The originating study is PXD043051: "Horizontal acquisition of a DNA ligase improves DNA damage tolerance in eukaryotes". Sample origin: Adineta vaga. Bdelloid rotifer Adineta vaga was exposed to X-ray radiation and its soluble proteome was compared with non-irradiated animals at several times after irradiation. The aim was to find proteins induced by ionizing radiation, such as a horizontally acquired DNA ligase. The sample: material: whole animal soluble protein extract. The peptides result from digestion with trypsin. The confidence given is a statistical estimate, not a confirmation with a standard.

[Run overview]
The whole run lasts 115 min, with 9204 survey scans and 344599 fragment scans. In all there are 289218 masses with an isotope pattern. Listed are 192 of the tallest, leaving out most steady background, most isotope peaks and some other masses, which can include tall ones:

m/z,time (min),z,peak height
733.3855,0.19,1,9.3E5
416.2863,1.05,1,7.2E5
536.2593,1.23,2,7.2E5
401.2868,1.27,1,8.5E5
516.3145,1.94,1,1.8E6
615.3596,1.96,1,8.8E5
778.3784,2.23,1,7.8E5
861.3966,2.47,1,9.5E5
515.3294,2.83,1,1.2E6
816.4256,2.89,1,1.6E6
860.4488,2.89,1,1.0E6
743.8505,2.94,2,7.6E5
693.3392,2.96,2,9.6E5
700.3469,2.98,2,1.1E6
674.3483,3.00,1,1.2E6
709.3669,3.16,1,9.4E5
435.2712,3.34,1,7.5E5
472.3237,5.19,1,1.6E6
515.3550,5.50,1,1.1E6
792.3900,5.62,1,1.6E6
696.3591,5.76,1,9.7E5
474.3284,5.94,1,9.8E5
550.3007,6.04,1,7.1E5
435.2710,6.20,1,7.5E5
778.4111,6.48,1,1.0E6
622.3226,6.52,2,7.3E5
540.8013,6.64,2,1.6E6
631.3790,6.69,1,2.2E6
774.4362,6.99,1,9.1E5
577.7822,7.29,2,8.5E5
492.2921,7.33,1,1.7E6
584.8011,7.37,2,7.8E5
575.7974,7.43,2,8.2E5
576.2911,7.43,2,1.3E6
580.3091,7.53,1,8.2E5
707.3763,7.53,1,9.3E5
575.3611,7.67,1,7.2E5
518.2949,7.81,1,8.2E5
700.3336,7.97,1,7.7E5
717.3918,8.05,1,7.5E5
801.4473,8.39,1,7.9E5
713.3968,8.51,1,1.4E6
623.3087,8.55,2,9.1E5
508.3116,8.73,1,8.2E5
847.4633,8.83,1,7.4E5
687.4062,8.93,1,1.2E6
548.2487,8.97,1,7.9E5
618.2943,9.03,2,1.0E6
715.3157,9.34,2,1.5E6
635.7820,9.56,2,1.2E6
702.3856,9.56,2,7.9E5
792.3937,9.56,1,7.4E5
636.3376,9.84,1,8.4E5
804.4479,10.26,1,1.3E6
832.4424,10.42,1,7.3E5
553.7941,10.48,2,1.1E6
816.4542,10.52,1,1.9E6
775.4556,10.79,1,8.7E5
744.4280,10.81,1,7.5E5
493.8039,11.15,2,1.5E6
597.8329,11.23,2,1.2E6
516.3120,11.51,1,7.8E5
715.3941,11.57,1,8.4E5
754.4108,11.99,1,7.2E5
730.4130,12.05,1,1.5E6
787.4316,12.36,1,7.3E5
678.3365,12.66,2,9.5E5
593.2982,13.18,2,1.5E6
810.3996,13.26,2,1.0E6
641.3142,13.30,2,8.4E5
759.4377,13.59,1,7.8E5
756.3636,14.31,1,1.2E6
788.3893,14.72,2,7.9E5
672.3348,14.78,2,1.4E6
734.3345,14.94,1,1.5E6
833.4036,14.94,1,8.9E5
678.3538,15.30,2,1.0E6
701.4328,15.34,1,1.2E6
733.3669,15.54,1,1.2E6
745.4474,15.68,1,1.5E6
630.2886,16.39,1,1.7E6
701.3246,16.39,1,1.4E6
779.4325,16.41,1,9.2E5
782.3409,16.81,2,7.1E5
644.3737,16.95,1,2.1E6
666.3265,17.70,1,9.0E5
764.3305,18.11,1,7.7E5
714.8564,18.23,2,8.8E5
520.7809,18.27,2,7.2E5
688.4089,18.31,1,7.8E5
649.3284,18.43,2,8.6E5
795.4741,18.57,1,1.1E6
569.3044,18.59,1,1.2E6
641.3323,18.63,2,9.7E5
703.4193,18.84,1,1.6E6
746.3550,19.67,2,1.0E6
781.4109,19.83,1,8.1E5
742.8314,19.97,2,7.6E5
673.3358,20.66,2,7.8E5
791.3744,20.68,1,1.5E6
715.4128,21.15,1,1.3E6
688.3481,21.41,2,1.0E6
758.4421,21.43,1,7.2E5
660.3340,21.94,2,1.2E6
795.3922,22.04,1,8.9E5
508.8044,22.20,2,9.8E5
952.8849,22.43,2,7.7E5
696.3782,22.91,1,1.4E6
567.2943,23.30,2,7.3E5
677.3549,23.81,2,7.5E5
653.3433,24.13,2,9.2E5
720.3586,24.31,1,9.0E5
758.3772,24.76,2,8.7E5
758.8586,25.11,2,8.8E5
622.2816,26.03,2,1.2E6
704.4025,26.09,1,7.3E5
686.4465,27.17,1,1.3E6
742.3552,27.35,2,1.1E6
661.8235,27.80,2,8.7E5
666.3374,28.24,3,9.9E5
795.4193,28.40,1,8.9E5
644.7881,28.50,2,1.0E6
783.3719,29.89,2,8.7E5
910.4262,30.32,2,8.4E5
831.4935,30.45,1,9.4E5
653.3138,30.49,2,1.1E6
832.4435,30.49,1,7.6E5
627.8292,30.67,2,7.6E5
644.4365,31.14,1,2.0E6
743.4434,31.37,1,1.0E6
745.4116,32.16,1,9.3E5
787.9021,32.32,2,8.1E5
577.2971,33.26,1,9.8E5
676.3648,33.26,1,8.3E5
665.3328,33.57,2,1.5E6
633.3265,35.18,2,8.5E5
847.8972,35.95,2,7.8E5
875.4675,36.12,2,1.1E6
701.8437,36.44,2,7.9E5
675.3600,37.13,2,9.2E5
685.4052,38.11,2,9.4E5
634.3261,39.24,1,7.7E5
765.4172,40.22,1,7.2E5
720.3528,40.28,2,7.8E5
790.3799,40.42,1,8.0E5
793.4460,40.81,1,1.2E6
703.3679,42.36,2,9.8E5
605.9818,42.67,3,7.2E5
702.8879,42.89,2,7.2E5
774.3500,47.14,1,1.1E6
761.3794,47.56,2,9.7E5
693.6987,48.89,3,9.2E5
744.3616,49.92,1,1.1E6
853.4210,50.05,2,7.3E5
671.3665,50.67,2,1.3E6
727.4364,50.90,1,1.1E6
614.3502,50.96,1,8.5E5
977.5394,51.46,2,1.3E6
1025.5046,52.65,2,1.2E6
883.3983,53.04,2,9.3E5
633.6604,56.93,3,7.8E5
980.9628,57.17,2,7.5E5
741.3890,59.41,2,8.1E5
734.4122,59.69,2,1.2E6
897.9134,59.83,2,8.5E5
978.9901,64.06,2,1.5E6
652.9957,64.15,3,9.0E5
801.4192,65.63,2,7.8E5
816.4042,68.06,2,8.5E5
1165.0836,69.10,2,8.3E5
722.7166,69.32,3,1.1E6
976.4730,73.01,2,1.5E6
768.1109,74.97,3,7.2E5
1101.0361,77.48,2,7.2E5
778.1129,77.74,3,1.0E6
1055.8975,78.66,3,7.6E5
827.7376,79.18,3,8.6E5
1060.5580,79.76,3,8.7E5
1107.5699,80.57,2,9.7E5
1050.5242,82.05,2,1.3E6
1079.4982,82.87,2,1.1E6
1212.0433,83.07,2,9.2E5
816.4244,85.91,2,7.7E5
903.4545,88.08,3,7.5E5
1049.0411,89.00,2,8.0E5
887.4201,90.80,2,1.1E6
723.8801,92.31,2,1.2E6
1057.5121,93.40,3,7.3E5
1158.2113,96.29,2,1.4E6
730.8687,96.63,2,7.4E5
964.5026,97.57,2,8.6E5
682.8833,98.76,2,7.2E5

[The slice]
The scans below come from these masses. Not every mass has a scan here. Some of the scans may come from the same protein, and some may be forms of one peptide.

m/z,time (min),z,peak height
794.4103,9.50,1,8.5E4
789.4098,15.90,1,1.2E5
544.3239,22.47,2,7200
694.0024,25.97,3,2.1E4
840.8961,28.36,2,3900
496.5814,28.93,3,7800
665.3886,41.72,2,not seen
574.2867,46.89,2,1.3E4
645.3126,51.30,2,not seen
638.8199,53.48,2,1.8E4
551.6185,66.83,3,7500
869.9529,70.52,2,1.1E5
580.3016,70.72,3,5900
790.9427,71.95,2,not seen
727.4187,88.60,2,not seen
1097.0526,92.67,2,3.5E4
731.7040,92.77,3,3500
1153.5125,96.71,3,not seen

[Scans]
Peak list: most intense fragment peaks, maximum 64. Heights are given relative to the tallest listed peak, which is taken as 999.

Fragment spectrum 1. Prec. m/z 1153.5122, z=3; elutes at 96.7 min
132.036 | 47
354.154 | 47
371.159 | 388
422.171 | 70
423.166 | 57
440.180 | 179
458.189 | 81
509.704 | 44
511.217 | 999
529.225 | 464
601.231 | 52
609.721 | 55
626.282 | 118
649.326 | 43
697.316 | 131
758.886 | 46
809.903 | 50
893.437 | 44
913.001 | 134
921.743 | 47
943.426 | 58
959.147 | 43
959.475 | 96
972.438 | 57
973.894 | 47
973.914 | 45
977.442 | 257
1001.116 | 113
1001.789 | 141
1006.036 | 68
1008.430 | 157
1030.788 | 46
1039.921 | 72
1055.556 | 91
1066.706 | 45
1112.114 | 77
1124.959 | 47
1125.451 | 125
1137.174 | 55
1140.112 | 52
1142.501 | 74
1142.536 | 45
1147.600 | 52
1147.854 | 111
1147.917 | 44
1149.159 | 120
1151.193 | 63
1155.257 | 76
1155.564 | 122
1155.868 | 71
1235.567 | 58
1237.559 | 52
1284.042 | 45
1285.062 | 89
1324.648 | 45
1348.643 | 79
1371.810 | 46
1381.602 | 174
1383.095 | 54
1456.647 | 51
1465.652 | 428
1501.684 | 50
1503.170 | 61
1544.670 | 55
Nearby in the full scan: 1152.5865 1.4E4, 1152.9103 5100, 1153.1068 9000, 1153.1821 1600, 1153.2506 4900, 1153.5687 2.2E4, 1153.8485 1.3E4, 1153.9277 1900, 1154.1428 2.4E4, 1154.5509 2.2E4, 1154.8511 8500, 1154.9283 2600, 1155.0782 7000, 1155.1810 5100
Ion assignments: none
Top hit: unassigned

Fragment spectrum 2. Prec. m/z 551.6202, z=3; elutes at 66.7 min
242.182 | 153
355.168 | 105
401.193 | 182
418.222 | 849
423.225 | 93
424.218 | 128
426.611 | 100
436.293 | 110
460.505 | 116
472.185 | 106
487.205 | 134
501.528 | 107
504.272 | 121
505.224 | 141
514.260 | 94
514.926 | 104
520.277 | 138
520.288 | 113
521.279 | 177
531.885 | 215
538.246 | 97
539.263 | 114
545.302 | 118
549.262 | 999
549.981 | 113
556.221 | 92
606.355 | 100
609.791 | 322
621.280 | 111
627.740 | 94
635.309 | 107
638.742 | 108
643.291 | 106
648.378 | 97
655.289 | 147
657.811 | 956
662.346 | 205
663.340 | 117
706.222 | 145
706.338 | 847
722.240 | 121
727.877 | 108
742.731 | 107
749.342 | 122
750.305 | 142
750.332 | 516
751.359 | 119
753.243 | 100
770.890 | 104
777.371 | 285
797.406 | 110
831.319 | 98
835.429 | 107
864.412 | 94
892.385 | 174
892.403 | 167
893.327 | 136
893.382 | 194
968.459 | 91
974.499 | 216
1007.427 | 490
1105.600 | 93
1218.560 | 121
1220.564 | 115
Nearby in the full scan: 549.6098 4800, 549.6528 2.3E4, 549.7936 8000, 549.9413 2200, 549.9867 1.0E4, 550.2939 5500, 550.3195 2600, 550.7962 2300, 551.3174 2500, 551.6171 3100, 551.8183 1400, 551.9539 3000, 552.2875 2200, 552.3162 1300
Ion assignments: 418.222: y3 +GWR | 549.262: y4 +M | 662.346: y5 +L | 777.371: y6 +D | 892.403: y7 +D | 1007.427: y8 +D | 657.811: y11++ +PPL | 706.338: y12++ +P | 242.182: b2 +LK | 436.293: b4 +PP | 401.193: y3-NH3 | 423.225: int(PPLD) | 520.277: int(PPPLD) | 635.309: int(PPPLDD)
Top hit: LKPPPLDDDLMGWR
Est. probability: 99%
Protein: Glutamate--cysteine ligase (EDS130_LOCUS20740, A0A814Q7A3, Adineta ricciae)

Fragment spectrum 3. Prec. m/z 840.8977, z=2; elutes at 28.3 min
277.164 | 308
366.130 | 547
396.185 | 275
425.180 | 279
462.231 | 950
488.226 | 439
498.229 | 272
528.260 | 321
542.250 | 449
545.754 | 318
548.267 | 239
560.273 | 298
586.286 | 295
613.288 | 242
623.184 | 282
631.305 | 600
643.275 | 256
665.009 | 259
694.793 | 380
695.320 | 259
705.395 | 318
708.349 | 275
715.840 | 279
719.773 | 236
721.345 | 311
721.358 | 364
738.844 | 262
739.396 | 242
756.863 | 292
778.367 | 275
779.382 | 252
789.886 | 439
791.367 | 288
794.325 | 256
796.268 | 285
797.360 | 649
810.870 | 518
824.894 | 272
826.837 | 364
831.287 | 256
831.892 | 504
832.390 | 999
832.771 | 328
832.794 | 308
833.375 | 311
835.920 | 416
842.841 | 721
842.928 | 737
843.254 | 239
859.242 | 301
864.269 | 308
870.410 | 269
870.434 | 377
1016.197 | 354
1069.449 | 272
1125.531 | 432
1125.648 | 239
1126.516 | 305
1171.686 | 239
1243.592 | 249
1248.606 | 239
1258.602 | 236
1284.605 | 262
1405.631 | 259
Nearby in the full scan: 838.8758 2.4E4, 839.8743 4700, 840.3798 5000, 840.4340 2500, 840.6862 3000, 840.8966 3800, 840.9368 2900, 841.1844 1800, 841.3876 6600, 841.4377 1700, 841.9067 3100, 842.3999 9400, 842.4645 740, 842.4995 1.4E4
Ion assignments: 545.754: y9++ | 462.231: b4 | 1405.631: b12 | 694.793: b12-NH3++ | 831.892: prec-H2O++ | 832.390: prec-NH3++
Top hit: QYIGEREDIDADTR
Est. probability: 45%
Protein: Glutamate--cysteine ligase (EDS130_LOCUS20740, A0A814Q7A3, Adineta ricciae), if the peptide is right

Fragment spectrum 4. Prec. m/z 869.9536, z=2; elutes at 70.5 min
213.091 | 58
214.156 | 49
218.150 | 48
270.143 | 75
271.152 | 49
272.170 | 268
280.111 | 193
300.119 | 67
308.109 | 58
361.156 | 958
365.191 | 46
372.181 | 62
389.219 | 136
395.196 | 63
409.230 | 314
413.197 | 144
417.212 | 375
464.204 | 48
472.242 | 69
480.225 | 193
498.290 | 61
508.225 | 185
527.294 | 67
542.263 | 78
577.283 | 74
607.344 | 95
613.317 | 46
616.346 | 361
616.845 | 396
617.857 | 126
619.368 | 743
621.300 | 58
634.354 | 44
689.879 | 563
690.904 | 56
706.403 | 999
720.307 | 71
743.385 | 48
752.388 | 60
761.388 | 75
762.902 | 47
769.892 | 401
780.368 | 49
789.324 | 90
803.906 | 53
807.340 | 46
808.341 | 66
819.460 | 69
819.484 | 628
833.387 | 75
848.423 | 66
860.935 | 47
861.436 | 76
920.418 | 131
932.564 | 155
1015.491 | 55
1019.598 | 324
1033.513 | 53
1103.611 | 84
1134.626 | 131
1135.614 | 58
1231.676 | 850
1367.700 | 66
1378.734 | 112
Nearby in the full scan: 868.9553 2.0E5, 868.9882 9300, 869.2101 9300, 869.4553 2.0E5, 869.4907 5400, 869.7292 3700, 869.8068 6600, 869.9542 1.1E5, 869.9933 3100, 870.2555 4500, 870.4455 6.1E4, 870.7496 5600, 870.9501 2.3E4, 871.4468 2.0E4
Ion assignments: 272.170: y2 +PR | 409.230: y3 +H | 619.368: y5 +PI | 706.403: y6 +S | 819.484: y7 +I | 932.564: y8 +L | 1019.598: y9 +S | 1134.626: y10 +D | 1231.676: y11 +P | 616.346: y11++ | 1378.734: y12 +F | 689.879: y12++ | 769.892: y13++ +C[Carbamidomethyl] | 361.156: b3 +SLC[Carbamidomethyl] | 508.225: b4 +F | 720.307: b6 +PD | 807.340: b7 +S | 920.418: b8 +L | 1033.513: b9 +I | 607.344: y11-H2O++ | 761.388: y13-NH3++ | 789.324: b7-H2O | 1015.491: b9-H2O | 480.225: a4 | 860.935: prec-H2O++ | 861.436: prec-NH3++ | 280.111: int(C[Carbamidomethyl]F-CO) | 300.119: int(PDS) | 308.109: int(C[Carbamidomethyl]F) | 613.317: int(PDSLIS) | 616.845: y11++ iso1
Top hit: SLC[Carbamidomethyl]FPDSLISPIHPR
Est. probability: 50%
Also possible: SLC[Carbamidomethyl]FPDSLLSPIHPR (50%)
Protein: Glutamate--cysteine ligase (EDS130_LOCUS20740, A0A814Q7A3, Adineta ricciae)

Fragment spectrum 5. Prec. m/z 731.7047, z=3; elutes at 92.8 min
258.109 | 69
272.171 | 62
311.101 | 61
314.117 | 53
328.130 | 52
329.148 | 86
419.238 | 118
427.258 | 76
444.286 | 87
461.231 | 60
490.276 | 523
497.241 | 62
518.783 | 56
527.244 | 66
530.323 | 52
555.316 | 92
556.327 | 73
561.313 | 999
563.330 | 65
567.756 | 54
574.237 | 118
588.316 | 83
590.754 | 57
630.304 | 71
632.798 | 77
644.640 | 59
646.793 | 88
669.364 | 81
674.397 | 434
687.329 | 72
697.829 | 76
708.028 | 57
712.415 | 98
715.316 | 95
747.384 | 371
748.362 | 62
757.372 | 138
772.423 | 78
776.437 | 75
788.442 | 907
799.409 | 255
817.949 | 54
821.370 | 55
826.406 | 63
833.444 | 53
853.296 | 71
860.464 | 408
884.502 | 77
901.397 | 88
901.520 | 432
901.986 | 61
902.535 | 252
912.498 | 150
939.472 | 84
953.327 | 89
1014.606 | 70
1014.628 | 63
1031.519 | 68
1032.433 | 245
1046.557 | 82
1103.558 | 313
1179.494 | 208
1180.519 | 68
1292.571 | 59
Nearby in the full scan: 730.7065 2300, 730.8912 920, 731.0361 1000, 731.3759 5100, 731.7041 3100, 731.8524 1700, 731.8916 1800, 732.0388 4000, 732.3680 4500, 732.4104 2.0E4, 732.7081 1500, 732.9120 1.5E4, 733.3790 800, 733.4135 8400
Ion assignments: 272.171: y2 +PR | 419.238: y3 +F | 490.276: y4 +A | 561.313: y5 +A | 674.397: y6 +I | 788.442: y7 +N | 901.520: y8 +L | 1014.606: y9 +I | 427.258: b4 | 555.316: b5 +Q | 757.372: b7 +SD | 1032.433: b9 +C[Carbamidomethyl]D | 1179.494: b10 +F | 1292.571: b11 +I | 884.502: y8-NH3 | 258.109: int(EQ)
Top hit: LLAEQSDC[Carbamidomethyl]DFILNIAAFPR
Est. probability: 99%
Protein: Glutamate--cysteine ligase (EDS130_LOCUS20740, A0A814Q7A3, Adineta ricciae)

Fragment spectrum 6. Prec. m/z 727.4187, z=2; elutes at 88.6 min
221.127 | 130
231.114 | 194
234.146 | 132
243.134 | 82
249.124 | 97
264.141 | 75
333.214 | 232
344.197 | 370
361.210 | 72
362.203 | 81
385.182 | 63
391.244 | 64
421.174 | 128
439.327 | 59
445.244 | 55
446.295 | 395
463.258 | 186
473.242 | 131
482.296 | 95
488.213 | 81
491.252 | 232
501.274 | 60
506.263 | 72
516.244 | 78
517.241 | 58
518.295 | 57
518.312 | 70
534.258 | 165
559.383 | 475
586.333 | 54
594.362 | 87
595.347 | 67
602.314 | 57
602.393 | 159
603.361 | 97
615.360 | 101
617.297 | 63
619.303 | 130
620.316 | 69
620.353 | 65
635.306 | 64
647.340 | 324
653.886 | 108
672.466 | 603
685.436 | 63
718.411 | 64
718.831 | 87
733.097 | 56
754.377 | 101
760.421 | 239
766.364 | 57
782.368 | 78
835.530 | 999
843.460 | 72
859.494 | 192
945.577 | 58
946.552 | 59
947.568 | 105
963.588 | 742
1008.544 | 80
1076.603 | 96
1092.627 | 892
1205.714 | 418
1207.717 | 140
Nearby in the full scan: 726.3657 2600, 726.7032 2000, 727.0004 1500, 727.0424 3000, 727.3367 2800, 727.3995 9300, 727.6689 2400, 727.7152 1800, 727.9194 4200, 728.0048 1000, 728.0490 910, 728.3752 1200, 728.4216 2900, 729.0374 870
Ion assignments: 234.146: y2 +SK | 333.214: y3 +V | 446.295: y4 +L | 559.383: y5 +L | 672.466: y6 +L | 835.530: y7 +Y | 963.588: y8 +Q | 482.296: y8++ | 1092.627: y9 +E | 1205.714: y10 +I | 603.361: y10++ | 653.886: y11++ +T | 249.124: b2 +FT | 362.203: b3 +I | 491.252: b4 +E | 619.303: b5 +Q | 782.368: b6 +Y | 1008.544: b8 +LL | 945.577: y8-H2O | 946.552: y8-NH3 | 594.362: y10-H2O++ | 231.114: b2-H2O | 344.197: b3-H2O | 473.242: b4-H2O | 221.127: a2 | 463.258: a4 | 754.377: a6 | 718.411: prec-H2O++ | 243.134: int(IE) | 421.174: int(EQY) | 439.327: int(LLLV) | 518.295: int(QYLL) | 534.258: int(IEQY)
Top hit: FTIEQYLLLVSK
Est. probability: 99%
Protein: Glutamate--cysteine ligase (EDS130_LOCUS20740, A0A814Q7A3, Adineta ricciae)

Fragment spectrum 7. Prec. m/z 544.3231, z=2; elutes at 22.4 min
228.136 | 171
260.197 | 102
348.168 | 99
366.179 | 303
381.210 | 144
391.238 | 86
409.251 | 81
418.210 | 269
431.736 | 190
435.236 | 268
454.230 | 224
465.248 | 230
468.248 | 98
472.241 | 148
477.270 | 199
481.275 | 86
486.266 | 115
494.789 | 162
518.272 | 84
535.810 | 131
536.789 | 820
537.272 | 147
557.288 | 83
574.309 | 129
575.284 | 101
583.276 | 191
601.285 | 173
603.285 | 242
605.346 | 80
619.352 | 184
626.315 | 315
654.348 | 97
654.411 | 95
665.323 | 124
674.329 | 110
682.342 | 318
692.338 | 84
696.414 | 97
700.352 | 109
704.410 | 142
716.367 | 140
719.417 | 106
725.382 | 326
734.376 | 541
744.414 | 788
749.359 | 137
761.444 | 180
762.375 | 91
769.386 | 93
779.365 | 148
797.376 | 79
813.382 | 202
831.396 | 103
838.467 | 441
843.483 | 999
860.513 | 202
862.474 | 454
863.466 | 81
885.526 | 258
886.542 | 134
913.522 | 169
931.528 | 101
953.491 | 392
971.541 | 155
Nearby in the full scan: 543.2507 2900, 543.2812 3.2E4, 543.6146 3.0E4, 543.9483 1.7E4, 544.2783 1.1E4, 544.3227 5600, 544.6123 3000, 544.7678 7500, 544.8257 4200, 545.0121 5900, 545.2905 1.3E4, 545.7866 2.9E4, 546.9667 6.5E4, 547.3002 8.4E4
Ion assignments: 435.236: y3 +PYR | 761.444: y6 +GLR | 860.513: y7 +V | 494.789: y8++ +Q | 228.136: b2 +VQ | 913.522: b8 | 418.210: y3-NH3 | 574.309: y4-NH3 | 744.414: y6-NH3 | 843.483: y7-NH3 | 971.541: y8-NH3 | 535.810: prec-NH3++
Top hit: VQVGLRPYR
Est. probability: 99%
Protein: FAD dependent oxidoreductase domain-containing protein (EDS130_LOCUS23343, A0A813RA09, Adineta ricciae)

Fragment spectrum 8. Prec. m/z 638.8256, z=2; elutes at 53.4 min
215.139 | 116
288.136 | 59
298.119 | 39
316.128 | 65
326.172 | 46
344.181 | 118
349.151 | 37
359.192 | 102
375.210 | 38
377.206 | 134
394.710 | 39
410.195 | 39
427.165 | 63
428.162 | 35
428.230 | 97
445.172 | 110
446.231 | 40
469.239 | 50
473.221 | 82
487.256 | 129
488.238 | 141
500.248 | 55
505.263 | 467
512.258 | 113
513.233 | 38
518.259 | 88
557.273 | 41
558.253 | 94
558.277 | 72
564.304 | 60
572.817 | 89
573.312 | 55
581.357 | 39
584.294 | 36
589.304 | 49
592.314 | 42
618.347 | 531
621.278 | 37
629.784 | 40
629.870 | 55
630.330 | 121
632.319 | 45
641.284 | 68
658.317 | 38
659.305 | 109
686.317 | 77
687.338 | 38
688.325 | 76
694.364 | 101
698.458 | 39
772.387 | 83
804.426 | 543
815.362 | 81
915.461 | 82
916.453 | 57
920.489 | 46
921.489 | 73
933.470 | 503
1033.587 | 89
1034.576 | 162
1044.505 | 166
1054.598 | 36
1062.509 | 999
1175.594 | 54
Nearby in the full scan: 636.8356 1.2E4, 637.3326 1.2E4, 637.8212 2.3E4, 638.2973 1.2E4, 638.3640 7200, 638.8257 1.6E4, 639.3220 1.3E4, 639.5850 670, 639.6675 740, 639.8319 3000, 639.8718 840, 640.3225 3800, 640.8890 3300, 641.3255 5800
Ion assignments: 377.206: y3 +ETK | 505.263: y4 +Q | 618.347: y5 +I | 804.426: y6 +W | 933.470: y7 +E | 1062.509: y8 +E | 1175.594: y9 +L | 215.139: b2 +TL | 344.181: b3 +E | 473.221: b4 +E | 659.305: b5 +W | 772.387: b6 +I | 359.192: y3-H2O | 487.256: y4-H2O | 488.238: y4-NH3 | 915.461: y7-H2O | 1044.505: y8-H2O | 326.172: b3-H2O | 288.136: int(EW-CO) | 298.119: int(EW-H2O) | 316.128: int(EW) | 427.165: int(EEW-H2O) | 428.230: int(WIQ) | 445.172: int(EEW) | 557.273: int(EWIQ) | 558.253: int(LEEW)
Top hit: TLEEWIQETK
Est. probability: 99%
Protein: NmrA-like family domain-containing protein 1 (XAT740_LOCUS27120, A0A815B9F7, Adineta ricciae)

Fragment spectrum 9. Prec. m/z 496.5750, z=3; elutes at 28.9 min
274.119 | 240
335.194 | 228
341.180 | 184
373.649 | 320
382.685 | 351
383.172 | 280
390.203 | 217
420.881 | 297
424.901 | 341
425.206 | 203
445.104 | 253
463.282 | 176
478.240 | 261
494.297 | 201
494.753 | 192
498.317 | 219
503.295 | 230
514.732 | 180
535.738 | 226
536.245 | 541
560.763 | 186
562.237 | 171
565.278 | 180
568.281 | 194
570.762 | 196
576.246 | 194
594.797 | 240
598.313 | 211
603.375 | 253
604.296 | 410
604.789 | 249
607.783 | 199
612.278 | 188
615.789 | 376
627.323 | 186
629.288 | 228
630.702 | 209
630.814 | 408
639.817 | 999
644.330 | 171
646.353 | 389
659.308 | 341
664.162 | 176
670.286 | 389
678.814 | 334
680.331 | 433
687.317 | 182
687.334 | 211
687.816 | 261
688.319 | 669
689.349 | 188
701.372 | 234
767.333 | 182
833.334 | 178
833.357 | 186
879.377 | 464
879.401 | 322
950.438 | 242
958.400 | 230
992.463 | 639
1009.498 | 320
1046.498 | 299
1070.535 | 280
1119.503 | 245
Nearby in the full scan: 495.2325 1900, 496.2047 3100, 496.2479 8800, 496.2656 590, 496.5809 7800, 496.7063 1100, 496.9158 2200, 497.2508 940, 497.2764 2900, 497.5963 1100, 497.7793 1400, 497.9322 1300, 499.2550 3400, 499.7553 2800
Ion assignments: none
Top hit: unassigned

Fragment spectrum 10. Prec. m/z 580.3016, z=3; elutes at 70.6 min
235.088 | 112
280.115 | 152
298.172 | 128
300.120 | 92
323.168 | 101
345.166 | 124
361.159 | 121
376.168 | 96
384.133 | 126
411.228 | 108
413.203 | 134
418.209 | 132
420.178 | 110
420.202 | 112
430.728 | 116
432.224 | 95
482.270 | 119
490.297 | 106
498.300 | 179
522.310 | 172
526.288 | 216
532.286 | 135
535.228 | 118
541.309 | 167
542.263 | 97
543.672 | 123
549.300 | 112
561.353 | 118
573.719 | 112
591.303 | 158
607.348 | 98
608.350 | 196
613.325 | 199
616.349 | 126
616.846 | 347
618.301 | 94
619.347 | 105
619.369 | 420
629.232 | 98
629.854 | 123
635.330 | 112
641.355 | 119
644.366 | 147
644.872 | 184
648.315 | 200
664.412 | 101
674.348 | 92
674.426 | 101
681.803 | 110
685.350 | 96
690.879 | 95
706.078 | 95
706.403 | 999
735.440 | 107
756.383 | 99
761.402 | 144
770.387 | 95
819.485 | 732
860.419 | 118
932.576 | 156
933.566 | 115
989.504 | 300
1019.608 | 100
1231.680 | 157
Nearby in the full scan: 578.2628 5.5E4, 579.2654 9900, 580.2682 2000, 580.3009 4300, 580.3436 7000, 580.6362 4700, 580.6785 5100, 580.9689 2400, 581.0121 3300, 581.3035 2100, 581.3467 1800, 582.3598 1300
Ion assignments: 522.310: y4 | 619.369: y5 +P | 706.403: y6 +S | 819.485: y7 +I | 932.576: y8 +L | 1019.608: y9 +S | 1231.680: y11 +PD | 616.349: y11++ | 361.159: b3 +SLC[Carbamidomethyl] | 607.348: y11-H2O++ | 300.120: int(PDS) | 413.203: int(PDSL) | 526.288: int(PDSLI) | 613.325: int(PDSLIS)
Top hit: SLC[Carbamidomethyl]FPDSLISPIHPR
Est. probability: 50%
Also possible: SLC[Carbamidomethyl]FPDSLLSPIHPR (50%)
Protein: Glutamate--cysteine ligase (EDS130_LOCUS20740, A0A814Q7A3, Adineta ricciae)

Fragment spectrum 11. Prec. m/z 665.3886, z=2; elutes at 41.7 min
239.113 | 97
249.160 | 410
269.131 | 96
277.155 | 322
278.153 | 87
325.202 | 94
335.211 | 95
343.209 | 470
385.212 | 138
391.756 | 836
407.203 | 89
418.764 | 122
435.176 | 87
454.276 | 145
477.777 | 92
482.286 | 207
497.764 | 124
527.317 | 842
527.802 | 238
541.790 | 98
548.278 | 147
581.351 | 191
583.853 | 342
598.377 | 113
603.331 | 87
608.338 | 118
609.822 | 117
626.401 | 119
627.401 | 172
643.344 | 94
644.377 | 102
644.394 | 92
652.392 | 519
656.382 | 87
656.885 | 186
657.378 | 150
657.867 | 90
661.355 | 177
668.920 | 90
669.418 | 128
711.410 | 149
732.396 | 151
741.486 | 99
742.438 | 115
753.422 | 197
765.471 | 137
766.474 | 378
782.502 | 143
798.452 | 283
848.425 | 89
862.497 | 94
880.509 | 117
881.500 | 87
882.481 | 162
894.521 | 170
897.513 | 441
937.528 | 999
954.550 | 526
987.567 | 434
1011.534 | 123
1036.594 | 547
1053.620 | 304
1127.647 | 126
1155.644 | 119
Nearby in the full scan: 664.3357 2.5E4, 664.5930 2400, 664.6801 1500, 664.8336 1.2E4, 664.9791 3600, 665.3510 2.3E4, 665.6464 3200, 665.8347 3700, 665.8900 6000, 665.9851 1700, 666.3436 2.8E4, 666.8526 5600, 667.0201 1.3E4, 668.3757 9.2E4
Ion assignments: 343.209: y3 +PAR | 598.377: y5 +VR | 669.418: y6 +A | 335.211: y6++ | 782.502: y7 +L | 391.756: y7++ | 897.513: y8 +D | 954.550: y9 +G | 477.777: y9++ | 1053.620: y10 +V | 527.317: y10++ | 583.853: y11++ +L | 277.155: b2 +YL | 548.278: b5 +VGD | 661.355: b6 +L | 732.396: b7 +A | 987.567: b9 +VR | 1155.644: b11 +PA | 482.286: y4-NH3 | 581.351: y5-NH3 | 652.392: y6-NH3 | 765.471: y7-NH3 | 880.509: y8-NH3 | 937.528: y9-NH3 | 1036.594: y10-NH3 | 643.344: b6-H2O | 249.160: a2 | 656.382: prec-H2O++ | 656.885: prec-NH3++ | 385.212: int(LVGD)
Top hit: YLVGDLAVRPAR
Est. probability: 99%
Protein: FAD dependent oxidoreductase domain-containing protein (EDS130_LOCUS23343, A0A813RA09, Adineta ricciae)

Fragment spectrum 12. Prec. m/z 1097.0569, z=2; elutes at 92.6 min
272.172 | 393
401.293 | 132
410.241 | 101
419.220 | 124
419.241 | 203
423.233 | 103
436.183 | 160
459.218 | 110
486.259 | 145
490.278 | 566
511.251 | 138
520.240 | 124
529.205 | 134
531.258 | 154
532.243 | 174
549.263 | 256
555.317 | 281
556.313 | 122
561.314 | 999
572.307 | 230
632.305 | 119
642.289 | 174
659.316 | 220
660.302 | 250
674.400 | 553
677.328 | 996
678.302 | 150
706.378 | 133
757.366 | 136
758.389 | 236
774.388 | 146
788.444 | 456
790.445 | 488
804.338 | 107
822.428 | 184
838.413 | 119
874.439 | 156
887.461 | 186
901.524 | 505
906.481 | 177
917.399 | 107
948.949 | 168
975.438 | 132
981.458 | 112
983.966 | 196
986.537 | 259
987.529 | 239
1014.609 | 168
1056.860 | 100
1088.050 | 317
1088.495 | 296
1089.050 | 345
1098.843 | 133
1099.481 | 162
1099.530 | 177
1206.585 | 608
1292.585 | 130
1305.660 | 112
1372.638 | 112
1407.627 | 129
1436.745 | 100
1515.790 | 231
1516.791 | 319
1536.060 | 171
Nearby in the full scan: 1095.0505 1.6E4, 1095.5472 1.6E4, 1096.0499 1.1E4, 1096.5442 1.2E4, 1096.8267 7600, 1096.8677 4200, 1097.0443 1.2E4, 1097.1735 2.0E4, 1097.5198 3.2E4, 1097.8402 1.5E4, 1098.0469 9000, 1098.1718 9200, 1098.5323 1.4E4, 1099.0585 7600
Same neutral mass as scan 5, at another charge and at about the same time. Recurring here: that scan's y2, y3, y4, y5, y6, y7, y8 and y9.
Ion assignments: 272.172: y2 +PR | 419.241: y3 +F | 490.278: y4 +A | 561.314: y5 +A | 674.400: y6 +I | 788.444: y7 +N | 901.524: y8 +L | 1014.609: y9 +I | 1436.745: y12 +C[Carbamidomethyl]DF | 983.966: y17++ | 555.317: b5 | 757.366: b7 +SD | 917.399: b8 +C[Carbamidomethyl] | 1292.585: b11 +DFI | 1088.050: prec-H2O++
Top hit: LLAEQSDC[Carbamidomethyl]DFILNIAAFPR
Est. probability: 99%
Protein: Glutamate--cysteine ligase (EDS130_LOCUS20740, A0A814Q7A3, Adineta ricciae)

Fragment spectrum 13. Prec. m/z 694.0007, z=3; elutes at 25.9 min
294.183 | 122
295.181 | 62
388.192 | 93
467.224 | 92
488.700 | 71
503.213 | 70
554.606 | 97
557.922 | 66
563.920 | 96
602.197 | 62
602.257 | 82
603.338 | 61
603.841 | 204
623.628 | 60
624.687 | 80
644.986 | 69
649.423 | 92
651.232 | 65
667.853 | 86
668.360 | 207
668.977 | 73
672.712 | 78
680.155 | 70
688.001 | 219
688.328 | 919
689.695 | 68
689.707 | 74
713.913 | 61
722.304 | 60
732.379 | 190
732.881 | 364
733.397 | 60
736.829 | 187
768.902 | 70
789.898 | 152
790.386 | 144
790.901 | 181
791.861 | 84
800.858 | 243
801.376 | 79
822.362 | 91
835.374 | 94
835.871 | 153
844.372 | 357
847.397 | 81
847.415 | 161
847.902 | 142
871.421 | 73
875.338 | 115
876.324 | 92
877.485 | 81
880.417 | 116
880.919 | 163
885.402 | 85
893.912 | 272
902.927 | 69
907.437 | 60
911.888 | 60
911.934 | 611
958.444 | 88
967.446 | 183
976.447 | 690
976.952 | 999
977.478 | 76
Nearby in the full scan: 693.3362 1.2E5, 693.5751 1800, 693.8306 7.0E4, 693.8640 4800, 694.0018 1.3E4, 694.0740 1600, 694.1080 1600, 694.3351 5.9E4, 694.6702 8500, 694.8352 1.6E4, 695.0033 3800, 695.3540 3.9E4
Ion assignments: 294.183: y2 +FK | 877.485: y8 | 603.338: y11++ +TAR | 667.853: y12++ +E | 732.379: y13++ +E | 789.898: y14++ +D | 847.397: y15++ +D | 911.934: y16++ +E | 976.447: y17++ +E | 875.338: b7 | 488.700: b8++ +T | 602.257: b10++ +AR | 736.829: b13++ +PTA | 800.858: b14++ +Q | 844.372: b15++ +S | 893.912: b16++ +V | 967.446: b17++ +F | 902.927: y16-H2O++ | 791.861: b14-H2O++ | 835.374: b15-H2O++ | 835.871: b15-NH3++ | 885.402: b16-NH3++ | 958.444: b17-H2O++ | 688.001: prec-H2O+++ | 688.328: prec-NH3+++ | 847.902: y15++ iso1 | 976.952: y17++ iso1
Top hit: KEEDDEETARPTAQSVFK
Est. probability: 75%

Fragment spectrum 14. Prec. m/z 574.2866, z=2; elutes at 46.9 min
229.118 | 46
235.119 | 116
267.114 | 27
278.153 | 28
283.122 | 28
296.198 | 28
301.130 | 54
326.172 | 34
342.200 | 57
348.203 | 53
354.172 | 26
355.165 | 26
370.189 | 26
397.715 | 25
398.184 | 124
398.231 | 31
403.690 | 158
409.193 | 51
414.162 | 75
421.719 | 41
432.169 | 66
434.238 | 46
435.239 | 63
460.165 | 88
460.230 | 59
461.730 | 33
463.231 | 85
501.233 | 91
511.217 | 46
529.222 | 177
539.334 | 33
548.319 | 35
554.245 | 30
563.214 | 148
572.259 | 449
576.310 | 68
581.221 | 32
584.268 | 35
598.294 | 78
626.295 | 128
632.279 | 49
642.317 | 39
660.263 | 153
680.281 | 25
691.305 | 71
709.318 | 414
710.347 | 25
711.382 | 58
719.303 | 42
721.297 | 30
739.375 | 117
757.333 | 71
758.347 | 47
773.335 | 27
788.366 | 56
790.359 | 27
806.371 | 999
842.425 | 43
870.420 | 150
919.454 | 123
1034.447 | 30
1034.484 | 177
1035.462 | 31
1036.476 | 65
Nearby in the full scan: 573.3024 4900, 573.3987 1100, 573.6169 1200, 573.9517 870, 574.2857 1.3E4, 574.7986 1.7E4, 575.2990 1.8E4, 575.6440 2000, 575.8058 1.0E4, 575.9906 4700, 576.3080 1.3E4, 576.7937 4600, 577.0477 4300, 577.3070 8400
Ion assignments: 278.153: y2 +MK | 409.193: y3 +M | 572.259: y4 +Y | 709.318: y5 +H | 355.165: y5++ | 806.371: y6 +P | 403.690: y6++ | 919.454: y7 +L | 460.230: y7++ | 1034.484: y8 +D | 229.118: b2 +LD | 342.200: b3 +L | 576.310: b5 +PH | 739.375: b6 +Y | 370.189: b6++ | 870.420: b7 +M | 501.233: b8++ +M | 554.245: y4-H2O | 548.319: a5 | 711.382: a6 | 842.425: a7 | 235.119: int(PH) | 301.130: int(HY) | 326.172: int(DLP) | 348.203: int(LPH) | 398.184: int(PHY) | 432.169: int(HYM) | 463.231: int(DLPH) | 529.222: int(PHYM) | 563.214: int(HYMM) | 660.263: int(PHYMM)
Top hit: LDLPHYMMK
Est. probability: 99%
Protein: NmrA-like family domain-containing protein 1 (XAT740_LOCUS27120, A0A815B9F7, Adineta ricciae)

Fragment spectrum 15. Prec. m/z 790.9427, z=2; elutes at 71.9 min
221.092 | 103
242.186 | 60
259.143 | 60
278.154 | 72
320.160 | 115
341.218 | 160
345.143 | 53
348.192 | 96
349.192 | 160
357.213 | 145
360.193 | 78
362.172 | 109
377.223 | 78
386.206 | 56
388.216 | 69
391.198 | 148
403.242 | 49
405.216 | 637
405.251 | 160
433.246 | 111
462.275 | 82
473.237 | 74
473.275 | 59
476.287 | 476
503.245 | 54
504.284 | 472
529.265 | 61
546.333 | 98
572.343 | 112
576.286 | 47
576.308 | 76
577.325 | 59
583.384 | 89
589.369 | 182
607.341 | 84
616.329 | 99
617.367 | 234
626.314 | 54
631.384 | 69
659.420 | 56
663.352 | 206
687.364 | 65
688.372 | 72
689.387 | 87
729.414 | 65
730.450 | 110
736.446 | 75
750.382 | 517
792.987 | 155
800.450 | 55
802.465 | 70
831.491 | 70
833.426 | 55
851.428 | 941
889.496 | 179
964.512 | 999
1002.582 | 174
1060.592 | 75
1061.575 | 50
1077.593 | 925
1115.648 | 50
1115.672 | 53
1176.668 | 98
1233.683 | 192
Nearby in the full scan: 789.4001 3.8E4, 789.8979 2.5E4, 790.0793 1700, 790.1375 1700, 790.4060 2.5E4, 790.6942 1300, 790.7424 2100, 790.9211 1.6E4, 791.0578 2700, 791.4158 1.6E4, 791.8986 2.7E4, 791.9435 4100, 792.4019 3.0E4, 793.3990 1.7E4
Ion assignments: 278.154: y2 +MK | 349.192: y3 +A | 462.275: y4 +L | 576.308: y5 +N | 964.512: y9 | 1077.593: y10 +L | 1176.668: y11 +V | 1233.683: y12 +G | 348.192: b3 +ALY | 405.216: b4 +G | 504.284: b5 +V | 617.367: b6 +L | 476.287: a5 | 589.369: a6 | 320.160: int(YGV) | 433.246: int(LYGV)
Top hit: ALYGVLVTSTNLAMK
Est. probability: 55%
Also possible: ALYGVVLTSTNLAMK (20%)

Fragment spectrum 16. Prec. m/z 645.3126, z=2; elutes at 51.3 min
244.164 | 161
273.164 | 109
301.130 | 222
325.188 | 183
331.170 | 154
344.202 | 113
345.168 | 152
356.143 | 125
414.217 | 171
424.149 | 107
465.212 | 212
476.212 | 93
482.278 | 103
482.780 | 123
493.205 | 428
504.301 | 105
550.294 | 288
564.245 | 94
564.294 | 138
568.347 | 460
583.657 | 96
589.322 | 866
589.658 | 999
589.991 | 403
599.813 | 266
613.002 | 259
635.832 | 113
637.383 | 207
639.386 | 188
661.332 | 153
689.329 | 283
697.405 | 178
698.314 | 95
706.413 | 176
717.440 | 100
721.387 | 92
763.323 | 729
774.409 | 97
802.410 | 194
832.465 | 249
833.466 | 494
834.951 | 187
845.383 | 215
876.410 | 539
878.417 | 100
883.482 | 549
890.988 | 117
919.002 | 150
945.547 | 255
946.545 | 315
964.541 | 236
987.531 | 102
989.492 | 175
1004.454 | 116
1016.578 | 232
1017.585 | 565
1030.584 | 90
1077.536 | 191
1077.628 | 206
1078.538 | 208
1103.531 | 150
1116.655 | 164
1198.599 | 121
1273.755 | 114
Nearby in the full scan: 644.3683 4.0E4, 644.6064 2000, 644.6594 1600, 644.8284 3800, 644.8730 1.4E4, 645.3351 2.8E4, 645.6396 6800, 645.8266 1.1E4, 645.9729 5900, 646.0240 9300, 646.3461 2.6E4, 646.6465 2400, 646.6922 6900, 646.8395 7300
Ion assignments: 476.212: y4 | 763.323: y7 +SEA | 876.410: y8 +I | 989.492: y9 +I | 1103.531: y10 +N | 301.130: b2 +WN | 414.217: b3 +I
Top hit: WNIISEAADDR
Est. probability: 90%
Protein: a variant or close relative of Glutamate--cysteine ligase (EDS130_LOCUS20740, A0A814Q7A3, Adineta ricciae)

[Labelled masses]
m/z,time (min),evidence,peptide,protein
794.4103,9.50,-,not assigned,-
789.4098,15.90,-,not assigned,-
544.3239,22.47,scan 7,VQVGLRPYR,FAD dependent oxidoreductase domain-containing protein (A0A813RA09)
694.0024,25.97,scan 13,KEEDDEETARPTAQSVFK (uncertain),-
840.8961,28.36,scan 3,QYIGEREDIDADTR (only a guess),"Glutamate--cysteine ligase (A0A814Q7A3), if the peptide is right"
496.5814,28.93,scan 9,not assigned,-
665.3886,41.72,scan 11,YLVGDLAVRPAR,FAD dependent oxidoreductase domain-containing protein (A0A813RA09)
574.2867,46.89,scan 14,LDLPHYMMK,NmrA-like family domain-containing protein 1 (A0A815B9F7)
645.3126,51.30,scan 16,WNIISEAADDR,a variant or close relative of Glutamate--cysteine ligase (A0A814Q7A3)
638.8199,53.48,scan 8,TLEEWIQETK,NmrA-like family domain-containing protein 1 (A0A815B9F7)
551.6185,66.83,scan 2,LKPPPLDDDLMGWR,Glutamate--cysteine ligase (A0A814Q7A3)
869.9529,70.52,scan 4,SLC[Carbamidomethyl]FPDSLISPIHPR (I or L uncertain),Glutamate--cysteine ligase (A0A814Q7A3)
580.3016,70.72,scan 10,SLC[Carbamidomethyl]FPDSLISPIHPR (I or L uncertain),Glutamate--cysteine ligase (A0A814Q7A3)
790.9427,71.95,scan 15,ALYGVLVTSTNLAMK (uncertain),-
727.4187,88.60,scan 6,FTIEQYLLLVSK,Glutamate--cysteine ligase (A0A814Q7A3)
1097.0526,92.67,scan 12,LLAEQSDC[Carbamidomethyl]DFILNIAAFPR,Glutamate--cysteine ligase (A0A814Q7A3)
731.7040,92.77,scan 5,LLAEQSDC[Carbamidomethyl]DFILNIAAFPR,Glutamate--cysteine ligase (A0A814Q7A3)
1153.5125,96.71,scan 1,not assigned,-

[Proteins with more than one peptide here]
- Scans 2, 4, 5, 6, 10, 12 and 16: 5 peptides of Glutamate--cysteine ligase (EDS130_LOCUS20740, A0A814Q7A3, Adineta ricciae) or of its close relatives. Scan 3 may belong here too.
- Scans 7 and 11: 2 peptides of FAD dependent oxidoreductase domain-containing protein (EDS130_LOCUS23343, A0A813RA09, Adineta ricciae). These scans cover residues 206-217 and 293-301 of its 368 residues.
- Scans 8 and 14: 2 peptides of NmrA-like family domain-containing protein 1 (XAT740_LOCUS27120, A0A815B9F7, Adineta ricciae). These scans cover residues 122-130 and 283-292 of its 296 residues.